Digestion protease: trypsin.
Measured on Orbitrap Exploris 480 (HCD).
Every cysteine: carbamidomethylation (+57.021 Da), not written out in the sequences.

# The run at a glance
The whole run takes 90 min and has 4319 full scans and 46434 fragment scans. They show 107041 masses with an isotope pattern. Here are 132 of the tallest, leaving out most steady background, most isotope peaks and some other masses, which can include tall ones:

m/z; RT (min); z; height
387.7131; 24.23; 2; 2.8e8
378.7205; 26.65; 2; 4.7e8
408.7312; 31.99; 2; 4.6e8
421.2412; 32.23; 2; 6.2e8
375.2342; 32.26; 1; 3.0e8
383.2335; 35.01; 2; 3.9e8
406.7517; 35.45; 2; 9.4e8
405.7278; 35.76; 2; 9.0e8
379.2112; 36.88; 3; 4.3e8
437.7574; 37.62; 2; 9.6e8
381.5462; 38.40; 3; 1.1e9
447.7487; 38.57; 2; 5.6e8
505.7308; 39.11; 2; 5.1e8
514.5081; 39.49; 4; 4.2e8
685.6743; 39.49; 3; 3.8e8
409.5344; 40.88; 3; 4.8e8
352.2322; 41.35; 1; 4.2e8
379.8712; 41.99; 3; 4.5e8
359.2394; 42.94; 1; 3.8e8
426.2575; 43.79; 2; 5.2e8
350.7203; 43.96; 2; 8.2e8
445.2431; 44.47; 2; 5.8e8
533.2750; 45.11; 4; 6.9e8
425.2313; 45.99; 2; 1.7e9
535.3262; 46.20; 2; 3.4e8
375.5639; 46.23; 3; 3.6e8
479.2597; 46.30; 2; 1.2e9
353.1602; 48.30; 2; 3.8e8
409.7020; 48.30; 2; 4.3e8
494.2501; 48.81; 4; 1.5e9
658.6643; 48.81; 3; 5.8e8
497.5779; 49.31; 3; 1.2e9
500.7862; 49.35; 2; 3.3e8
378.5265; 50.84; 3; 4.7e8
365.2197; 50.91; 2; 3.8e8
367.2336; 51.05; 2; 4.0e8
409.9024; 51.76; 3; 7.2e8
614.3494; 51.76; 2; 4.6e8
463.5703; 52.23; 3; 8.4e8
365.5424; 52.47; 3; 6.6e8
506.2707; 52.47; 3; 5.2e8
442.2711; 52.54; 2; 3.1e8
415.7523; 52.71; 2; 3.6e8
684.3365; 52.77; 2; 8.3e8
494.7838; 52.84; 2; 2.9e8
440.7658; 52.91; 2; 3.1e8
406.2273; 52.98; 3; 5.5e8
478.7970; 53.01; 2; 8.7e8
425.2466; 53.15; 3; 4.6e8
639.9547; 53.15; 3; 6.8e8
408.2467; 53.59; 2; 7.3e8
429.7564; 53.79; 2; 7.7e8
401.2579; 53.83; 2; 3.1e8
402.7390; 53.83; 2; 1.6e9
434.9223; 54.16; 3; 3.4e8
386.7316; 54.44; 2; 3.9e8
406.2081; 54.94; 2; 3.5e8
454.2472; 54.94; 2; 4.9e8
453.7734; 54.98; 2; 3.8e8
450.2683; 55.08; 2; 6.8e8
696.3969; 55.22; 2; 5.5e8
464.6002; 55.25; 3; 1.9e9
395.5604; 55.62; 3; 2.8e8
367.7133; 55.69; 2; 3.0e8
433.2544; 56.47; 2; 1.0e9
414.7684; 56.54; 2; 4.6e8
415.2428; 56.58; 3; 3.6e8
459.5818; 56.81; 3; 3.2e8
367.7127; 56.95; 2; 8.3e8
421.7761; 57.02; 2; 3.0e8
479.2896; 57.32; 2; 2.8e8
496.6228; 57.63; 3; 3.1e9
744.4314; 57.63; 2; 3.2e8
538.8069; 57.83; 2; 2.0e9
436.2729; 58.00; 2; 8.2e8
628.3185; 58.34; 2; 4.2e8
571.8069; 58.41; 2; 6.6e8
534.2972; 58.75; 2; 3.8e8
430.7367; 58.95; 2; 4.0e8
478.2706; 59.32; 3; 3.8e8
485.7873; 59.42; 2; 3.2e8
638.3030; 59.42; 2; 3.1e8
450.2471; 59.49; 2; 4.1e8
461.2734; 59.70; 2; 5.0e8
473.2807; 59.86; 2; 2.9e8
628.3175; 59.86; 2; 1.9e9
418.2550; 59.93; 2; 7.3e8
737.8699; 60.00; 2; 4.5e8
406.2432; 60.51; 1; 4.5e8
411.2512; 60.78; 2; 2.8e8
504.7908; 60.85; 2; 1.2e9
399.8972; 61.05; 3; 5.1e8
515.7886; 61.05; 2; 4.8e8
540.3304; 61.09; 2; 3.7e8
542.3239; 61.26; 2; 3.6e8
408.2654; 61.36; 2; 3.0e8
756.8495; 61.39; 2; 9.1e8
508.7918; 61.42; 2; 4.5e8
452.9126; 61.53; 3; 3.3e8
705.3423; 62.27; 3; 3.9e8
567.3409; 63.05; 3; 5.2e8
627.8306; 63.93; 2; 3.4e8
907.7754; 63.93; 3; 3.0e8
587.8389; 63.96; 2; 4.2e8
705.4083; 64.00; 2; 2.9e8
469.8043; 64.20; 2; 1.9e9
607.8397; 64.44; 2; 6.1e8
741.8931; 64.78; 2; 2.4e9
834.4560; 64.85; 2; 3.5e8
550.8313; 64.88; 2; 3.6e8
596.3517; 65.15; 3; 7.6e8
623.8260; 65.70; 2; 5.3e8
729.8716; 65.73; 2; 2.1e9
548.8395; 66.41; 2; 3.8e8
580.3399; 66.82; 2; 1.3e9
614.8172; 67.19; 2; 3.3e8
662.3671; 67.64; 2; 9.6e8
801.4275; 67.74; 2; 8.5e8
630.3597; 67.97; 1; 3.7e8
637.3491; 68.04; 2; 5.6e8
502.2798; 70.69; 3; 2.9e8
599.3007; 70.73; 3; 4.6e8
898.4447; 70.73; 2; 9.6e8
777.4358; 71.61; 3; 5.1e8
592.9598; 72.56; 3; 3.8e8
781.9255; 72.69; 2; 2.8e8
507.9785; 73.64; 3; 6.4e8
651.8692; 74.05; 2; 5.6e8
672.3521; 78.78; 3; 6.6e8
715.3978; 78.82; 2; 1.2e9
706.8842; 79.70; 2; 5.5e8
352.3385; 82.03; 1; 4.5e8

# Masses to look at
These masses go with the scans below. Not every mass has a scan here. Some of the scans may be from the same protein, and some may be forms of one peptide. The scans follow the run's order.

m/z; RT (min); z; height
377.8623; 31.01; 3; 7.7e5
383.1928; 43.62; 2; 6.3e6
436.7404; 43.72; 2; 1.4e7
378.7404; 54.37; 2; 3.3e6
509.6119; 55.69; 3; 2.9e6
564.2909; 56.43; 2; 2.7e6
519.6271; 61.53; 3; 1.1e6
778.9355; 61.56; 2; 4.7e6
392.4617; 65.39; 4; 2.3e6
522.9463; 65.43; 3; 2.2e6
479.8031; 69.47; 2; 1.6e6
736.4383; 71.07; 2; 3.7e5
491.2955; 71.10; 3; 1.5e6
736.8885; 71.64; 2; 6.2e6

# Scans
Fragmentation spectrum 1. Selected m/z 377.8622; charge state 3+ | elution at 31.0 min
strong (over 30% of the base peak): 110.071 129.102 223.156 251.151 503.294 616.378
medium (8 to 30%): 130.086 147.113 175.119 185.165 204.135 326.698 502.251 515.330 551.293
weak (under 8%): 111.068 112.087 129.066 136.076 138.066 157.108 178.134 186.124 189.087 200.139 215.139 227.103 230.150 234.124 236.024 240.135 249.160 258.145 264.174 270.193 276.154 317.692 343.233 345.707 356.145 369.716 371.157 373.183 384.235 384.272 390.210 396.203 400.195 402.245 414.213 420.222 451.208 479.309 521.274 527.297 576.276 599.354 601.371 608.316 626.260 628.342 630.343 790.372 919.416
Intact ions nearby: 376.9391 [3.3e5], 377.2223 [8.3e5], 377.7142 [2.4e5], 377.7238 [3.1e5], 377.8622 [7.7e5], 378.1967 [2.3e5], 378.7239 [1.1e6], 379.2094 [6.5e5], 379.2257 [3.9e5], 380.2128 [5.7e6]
Fragment ions: 147.11 -> y1 +K; 276.15 -> y2 +E; 502.25 -> y4 +PE; 630.34 -> y5 +K; 790.37 -> y6 +C; 919.42 -> y7 +E; 129.10 -> y1-18; 130.09 -> y1-17; 258.15 -> y2-18; 451.21 -> y7-18(2+); 185.17 -> a2
Interpretation: VIECKPEEK
Conf.: fairly high, 90%

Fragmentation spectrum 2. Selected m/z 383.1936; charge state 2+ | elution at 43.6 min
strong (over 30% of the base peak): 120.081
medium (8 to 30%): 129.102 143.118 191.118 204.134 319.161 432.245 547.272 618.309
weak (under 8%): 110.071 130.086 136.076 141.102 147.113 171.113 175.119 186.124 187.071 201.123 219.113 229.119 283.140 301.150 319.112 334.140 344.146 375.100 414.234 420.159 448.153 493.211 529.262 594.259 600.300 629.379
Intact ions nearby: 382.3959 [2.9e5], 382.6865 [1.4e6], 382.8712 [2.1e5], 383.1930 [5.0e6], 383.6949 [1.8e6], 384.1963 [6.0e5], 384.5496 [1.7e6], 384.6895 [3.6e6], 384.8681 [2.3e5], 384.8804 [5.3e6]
Fragment ions: 147.11 -> y1 +K; 204.13 -> y2 +G; 319.16 -> y3 +D; 432.25 -> y4 +L; 547.27 -> y5 +D; 618.31 -> y6 +A; 219.11 -> b2 +FA; 334.14 -> b3 +D; 129.10 -> y1-18; 130.09 -> y1-17; 186.12 -> y2-18; 301.15 -> y3-18; 414.23 -> y4-18; 529.26 -> y5-18; 600.30 -> y6-18; 191.12 -> a2; 187.07 -> internal-AD; 201.12 -> internal-DL-28; 229.12 -> internal-DL; 344.15 -> internal-DLD; 120.08 -> Imm-F
Interpretation: FADLDGK
Conf.: high, 99%

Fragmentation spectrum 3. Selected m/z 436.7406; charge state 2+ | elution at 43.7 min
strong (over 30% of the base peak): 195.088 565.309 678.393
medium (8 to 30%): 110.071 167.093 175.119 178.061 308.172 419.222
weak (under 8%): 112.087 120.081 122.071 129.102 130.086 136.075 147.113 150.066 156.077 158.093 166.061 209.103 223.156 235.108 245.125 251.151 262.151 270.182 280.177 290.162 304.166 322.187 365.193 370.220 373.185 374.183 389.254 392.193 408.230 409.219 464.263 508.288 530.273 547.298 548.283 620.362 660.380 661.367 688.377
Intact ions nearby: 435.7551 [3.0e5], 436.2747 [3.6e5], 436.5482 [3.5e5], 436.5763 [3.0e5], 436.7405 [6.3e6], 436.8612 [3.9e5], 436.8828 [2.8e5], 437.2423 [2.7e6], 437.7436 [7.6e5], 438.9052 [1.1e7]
Fragment ions: 175.12 -> y1 +R; 262.15 -> y2 +S; 409.22 -> y3 +F; 508.29 -> y4 +V; 565.31 -> y5 +G; 678.39 -> y6 +I; 408.23 -> y7(2+) +H; 195.09 -> b2 +GH; 308.17 -> b3 +I; 365.19 -> b4 +G; 464.26 -> b5 +V; 158.09 -> y1-17; 245.13 -> y2-17; 392.19 -> y3-17; 547.30 -> y5-18; 548.28 -> y5-17; 660.38 -> y6-18; 661.37 -> y6-17; 290.16 -> b3-18; 167.09 -> a2; 280.18 -> a3; 223.16 -> internal-HI-28; 235.11 -> internal-FS; 251.15 -> internal-HI; 270.18 -> internal-IGV; 304.17 -> internal-GVF; 110.07 -> Imm-H; 112.09 -> Imm-R-17; 120.08 -> Imm-F
Interpretation: GHIGVFSR
Conf.: high, 99%

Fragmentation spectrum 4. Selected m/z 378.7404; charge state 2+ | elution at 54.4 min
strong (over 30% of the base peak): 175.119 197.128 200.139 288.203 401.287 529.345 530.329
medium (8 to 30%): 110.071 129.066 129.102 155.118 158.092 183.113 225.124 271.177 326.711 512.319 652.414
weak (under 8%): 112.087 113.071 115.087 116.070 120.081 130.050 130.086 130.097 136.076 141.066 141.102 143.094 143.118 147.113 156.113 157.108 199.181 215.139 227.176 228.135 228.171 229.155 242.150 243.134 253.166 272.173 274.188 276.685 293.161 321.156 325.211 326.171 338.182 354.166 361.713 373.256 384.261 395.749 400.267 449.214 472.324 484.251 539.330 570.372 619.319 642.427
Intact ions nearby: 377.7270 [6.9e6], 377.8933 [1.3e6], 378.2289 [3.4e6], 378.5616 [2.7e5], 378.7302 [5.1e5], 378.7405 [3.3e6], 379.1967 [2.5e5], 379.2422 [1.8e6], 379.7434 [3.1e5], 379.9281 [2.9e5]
Fragment ions: 175.12 -> y1 +R; 274.19 -> y2 +V; 529.35 -> y5 +AAI; 642.43 -> y6 +L; 228.14 -> b2 +NL; 157.11 -> y1-18; 158.09 -> y1-17; 512.32 -> y5-17; 200.14 -> a2; 271.18 -> a3; 112.09 -> Imm-R-17
Interpretation: NLAAIVR
Conf.: low, 50%
Other candidates: GLNALIR - very low, 15%; other - very low, 35%
The fragments do not clearly separate these candidates.

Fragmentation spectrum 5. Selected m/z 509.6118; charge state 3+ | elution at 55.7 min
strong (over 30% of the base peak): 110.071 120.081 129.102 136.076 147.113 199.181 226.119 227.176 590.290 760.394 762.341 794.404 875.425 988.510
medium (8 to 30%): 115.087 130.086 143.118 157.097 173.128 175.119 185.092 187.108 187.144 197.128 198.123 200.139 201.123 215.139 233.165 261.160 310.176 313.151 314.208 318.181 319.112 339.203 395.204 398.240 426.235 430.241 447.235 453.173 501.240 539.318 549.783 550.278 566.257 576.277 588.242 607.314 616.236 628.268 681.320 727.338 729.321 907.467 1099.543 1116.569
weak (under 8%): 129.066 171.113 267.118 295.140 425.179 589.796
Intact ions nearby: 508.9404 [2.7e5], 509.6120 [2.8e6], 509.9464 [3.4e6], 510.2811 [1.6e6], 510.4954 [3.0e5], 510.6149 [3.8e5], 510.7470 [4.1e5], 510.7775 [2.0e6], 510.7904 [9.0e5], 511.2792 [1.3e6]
Fragment ions: 147.11 -> y1 +K; 310.18 -> y2 +Y; 447.24 -> y3 +H; 576.28 -> y4 +E; 762.34 -> y6 +GE; 875.43 -> y7 +L; 988.51 -> y8 +I; 1116.57 -> y9 +Q; 607.31 -> y10(2+) +P; 227.18 -> b2 +IL; 314.21 -> b3 +S; 539.32 -> b5 +PQ; 129.10 -> y1-18; 130.09 -> y1-17; 1099.54 -> y9-17; 549.78 -> y9-18(2+); 550.28 -> y9-17(2+); 199.18 -> a2; 143.12 -> internal-LG-28; 157.10 -> internal-SP-28; 171.11 -> internal-LG; 173.13 -> internal-LS-28; 185.09 -> internal-SP; 198.12 -> internal-PQ-28; 201.12 -> internal-LS; 226.12 -> internal-PQ; 295.14 -> internal-SPQ-18; 313.15 -> internal-SPQ; 339.20 -> internal-PQI; 426.24 -> internal-LSPQ; 453.17 -> internal-GEEH; 110.07 -> Imm-H; 136.08 -> Imm-Y
Interpretation: ILSPQILGEEHYK
Conf.: low, 50%
Other candidates: ILSPQIIGEEHYK - low, 50%
These differ only by I and L, which have the same mass.

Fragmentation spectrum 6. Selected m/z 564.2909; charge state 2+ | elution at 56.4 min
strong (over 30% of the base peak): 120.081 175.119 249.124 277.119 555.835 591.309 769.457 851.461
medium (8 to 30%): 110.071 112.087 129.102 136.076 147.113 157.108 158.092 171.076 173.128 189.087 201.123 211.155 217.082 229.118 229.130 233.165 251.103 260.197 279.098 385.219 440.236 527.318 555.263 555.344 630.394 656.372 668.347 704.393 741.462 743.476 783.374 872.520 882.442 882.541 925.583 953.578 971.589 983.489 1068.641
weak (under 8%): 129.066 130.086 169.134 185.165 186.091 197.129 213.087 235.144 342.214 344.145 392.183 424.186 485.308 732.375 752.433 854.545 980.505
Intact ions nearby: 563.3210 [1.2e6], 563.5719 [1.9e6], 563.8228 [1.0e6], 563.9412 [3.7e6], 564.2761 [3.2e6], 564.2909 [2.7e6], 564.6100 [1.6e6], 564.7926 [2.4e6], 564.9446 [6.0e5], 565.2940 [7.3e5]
Fragment ions: 147.11 -> y1 +K; 591.31 -> y6; 704.39 -> y7 +I; 851.46 -> y8 +F; 980.51 -> y9 +E; 277.12 -> b2 +FE; 424.19 -> b3 +F; 129.10 -> y1-18; 130.09 -> y1-17; 249.12 -> a2; 120.08 -> Imm-F
Interpretation: FEFIGNSSVK
Conf.: high, 99%
Apparently also in the isolation window: RVEIASILAR (2+, m/z 564.35): 175.12 -> y1; 385.22 -> b3; 630.39 -> y6; 656.37 -> b6; 743.48 -> y7; 769.46 -> b7; 872.52 -> y8; 882.54 -> b8; 953.58 -> b9; 971.59 -> y9

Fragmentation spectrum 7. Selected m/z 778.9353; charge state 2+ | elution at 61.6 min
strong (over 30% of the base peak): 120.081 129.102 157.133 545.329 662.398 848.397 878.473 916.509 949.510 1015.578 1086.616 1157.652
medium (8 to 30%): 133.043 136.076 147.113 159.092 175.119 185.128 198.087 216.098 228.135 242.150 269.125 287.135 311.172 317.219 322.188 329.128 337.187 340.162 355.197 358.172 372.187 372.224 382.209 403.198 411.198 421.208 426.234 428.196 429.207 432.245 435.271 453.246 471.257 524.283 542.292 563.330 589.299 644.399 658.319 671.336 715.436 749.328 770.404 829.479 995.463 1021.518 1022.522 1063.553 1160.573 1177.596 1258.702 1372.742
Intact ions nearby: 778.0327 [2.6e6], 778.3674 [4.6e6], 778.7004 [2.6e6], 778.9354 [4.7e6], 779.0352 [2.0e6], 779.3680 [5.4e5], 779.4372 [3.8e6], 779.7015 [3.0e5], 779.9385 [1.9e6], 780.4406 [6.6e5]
Fragment ions: 147.11 -> y1 +K; 317.22 -> y3 +AV; 432.25 -> y4 +D; 545.33 -> y5 +I; 644.40 -> y6 +V; 715.44 -> y7 +A; 829.48 -> y8 +N; 916.51 -> y9 +S; 1015.58 -> y10 +V; 1086.62 -> y11 +A; 1157.65 -> y12 +A; 1258.70 -> y13 +T; 1372.74 -> y15 +GG; 185.13 -> b2 +AL; 242.15 -> b3 +G; 471.26 -> b6 +GTA; 542.29 -> b7 +A; 129.10 -> y1-18; 382.21 -> b5-18; 453.25 -> b6-18; 524.28 -> b7-18; 157.13 -> a2; 198.09 -> internal-GGT-18; 216.10 -> internal-GGT; 228.14 -> internal-LGG; 287.14 -> internal-GGTA; 372.19 -> internal-AVSN
Interpretation: ALGGTAAVSNAVIDAVK
Conf.: high, 99%

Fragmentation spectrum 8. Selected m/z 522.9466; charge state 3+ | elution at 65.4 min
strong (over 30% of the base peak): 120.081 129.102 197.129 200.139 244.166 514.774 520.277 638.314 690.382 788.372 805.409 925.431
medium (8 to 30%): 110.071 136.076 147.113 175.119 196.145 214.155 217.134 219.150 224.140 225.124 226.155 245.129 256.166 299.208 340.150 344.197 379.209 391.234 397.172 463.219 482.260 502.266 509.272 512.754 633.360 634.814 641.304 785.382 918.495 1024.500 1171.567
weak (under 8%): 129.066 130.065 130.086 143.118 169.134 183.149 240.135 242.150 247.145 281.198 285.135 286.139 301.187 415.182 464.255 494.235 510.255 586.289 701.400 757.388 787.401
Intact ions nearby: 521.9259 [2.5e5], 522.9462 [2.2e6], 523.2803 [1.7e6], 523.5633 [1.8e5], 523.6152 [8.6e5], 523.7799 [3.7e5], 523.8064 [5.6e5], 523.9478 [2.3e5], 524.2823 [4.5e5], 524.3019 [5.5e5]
Fragment ions: 175.12 -> y1 +R; 379.21 -> y3 +GF; 494.24 -> y4 +D; 641.30 -> y5 +F; 788.37 -> y6 +F; 925.43 -> y7 +H; 463.22 -> y7(2+); 1024.50 -> y8 +V; 512.75 -> y8(2+); 1171.57 -> y9 +F; 586.29 -> y9(2+); 634.81 -> y10(2+) +P; 200.14 -> b2 +AK; 299.21 -> b3 +V; 281.20 -> b3-18; 344.20 -> internal-VPF; 110.07 -> Imm-H; 120.08 -> Imm-F
Interpretation: AKVPFVHFFDGFR
Conf.: high, 99%

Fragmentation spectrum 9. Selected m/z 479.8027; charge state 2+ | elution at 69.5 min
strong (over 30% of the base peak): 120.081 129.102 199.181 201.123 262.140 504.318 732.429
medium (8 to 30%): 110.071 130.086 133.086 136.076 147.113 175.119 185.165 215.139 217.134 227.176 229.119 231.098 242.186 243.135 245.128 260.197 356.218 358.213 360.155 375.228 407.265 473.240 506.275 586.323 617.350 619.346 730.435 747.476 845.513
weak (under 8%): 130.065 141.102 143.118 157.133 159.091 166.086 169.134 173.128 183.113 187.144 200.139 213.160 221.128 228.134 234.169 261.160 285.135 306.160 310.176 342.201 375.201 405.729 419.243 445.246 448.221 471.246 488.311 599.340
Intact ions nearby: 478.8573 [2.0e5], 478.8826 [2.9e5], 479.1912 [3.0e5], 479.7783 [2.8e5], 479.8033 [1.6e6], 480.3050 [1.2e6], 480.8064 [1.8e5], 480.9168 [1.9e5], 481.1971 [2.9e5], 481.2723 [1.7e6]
Fragment ions: 147.11 -> y1 +K; 260.20 -> y2 +L; 407.27 -> y3 +F; 504.32 -> y4 +P; 619.35 -> y5 +D; 310.18 -> y5(2+); 732.43 -> y6 +I; 845.51 -> y7 +L; 227.18 -> b2 +IL; 129.10 -> y1-18; 130.09 -> y1-17; 242.19 -> y2-18; 199.18 -> a2; 342.20 -> internal-LID; 358.21 -> internal-PFL; 360.16 -> internal-DPF; 473.24 -> internal-IDPF; 120.08 -> Imm-F
Interpretation: ILIDPFLK
Conf.: high, 99%

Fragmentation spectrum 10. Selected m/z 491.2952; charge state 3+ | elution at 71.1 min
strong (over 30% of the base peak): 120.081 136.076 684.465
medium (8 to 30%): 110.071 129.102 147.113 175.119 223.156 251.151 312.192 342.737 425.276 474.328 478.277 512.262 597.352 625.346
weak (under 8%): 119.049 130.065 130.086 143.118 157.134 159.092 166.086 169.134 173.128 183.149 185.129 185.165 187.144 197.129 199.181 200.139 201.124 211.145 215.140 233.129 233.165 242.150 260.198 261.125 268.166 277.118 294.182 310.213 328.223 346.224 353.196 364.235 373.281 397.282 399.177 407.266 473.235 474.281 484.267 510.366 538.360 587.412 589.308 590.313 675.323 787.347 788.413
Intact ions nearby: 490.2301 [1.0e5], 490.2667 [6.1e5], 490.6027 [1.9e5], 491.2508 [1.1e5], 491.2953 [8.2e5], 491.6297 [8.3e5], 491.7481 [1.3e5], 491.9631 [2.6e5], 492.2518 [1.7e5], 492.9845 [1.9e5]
Fragment ions: 147.11 -> y1 +K; 260.20 -> y2 +L; 373.28 -> y3 +L; 187.14 -> y3(2+); 474.33 -> y4 +T; 587.41 -> y5 +L; 684.47 -> y6 +P; 342.74 -> y6(2+); 251.15 -> b2 +HI; 364.24 -> b3 +I; 478.28 -> b5 +GG; 625.35 -> b6 +F; 788.41 -> b7 +Y; 129.10 -> y1-18; 130.09 -> y1-17; 346.22 -> b3-18; 223.16 -> a2; 597.35 -> a6; 183.15 -> internal-PL-28; 197.13 -> internal-LT-18; 211.15 -> internal-PL; 215.14 -> internal-LT; 233.13 -> internal-YP-28; 261.13 -> internal-YP; 294.18 -> internal-PLT-18; 310.21 -> internal-LTL-18; 312.19 -> internal-PLT; 328.22 -> internal-LTL; 425.28 -> internal-PLTL; 538.36 -> internal-PLTLL; 110.07 -> Imm-H; 120.08 -> Imm-F; 136.08 -> Imm-Y
Interpretation: HIIGGFYPLTLLK
Conf.: high, 99%

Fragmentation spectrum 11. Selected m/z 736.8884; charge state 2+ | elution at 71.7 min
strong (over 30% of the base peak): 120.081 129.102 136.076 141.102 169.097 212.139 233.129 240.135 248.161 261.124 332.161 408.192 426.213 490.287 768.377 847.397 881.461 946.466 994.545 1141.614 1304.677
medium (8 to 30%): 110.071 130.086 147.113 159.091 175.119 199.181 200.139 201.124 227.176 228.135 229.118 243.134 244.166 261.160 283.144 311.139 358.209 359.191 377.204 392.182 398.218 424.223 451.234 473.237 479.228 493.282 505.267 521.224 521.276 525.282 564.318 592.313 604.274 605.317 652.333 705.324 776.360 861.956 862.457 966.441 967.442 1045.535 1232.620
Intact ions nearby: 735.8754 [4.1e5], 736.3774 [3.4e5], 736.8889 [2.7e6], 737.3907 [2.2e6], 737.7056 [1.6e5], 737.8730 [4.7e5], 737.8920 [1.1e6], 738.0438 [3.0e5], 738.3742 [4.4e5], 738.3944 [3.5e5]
Fragment ions: 147.11 -> y1 +K; 248.16 -> y2 +T; 377.20 -> y3 +E; 490.29 -> y4 +L; 605.32 -> y5 +D; 768.38 -> y6 +Y; 881.46 -> y7 +I; 994.55 -> y8 +L; 1141.61 -> y9 +F; 1304.68 -> y10 +Y; 169.10 -> b2 +AP; 332.16 -> b3 +Y; 479.23 -> b4 +F; 592.31 -> b5 +L; 129.10 -> y1-18; 130.09 -> y1-17; 359.19 -> y3-18; 141.10 -> a2; 451.23 -> a4; 564.32 -> a5; 199.18 -> internal-LI-28; 201.12 -> internal-DL-28; 227.18 -> internal-LI; 229.12 -> internal-DL; 233.13 -> internal-PY-28; 243.13 -> internal-LE; 261.12 -> internal-PY; 261.16 -> internal-FL; 283.14 -> internal-YF-28; 311.14 -> internal-YF; 392.18 -> internal-IYD; 408.19 -> internal-PYF; 424.22 -> internal-YFL; 505.27 -> internal-LIYD; 521.22 -> internal-YDLE; 521.28 -> internal-PYFL; 120.08 -> Imm-F; 136.08 -> Imm-Y
Interpretation: APYFLIYDLETK
Conf.: high, 99%

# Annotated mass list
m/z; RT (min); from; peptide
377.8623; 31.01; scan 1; VIECKPEEK
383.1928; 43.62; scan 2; FADLDGK
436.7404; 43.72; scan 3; GHIGVFSR
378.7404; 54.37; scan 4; NLAAIVR (uncertain)
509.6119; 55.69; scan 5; ILSPQILGEEHYK (I or L uncertain)
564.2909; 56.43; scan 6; FEFIGNSSVK
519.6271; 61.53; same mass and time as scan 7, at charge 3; ALGGTAAVSNAVIDAVK
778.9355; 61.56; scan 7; ALGGTAAVSNAVIDAVK
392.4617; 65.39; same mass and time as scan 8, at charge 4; AKVPFVHFFDGFR
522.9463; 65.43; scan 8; AKVPFVHFFDGFR
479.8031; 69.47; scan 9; ILIDPFLK
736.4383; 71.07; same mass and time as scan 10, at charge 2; HIIGGFYPLTLLK
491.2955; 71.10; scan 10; HIIGGFYPLTLLK
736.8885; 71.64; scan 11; APYFLIYDLETK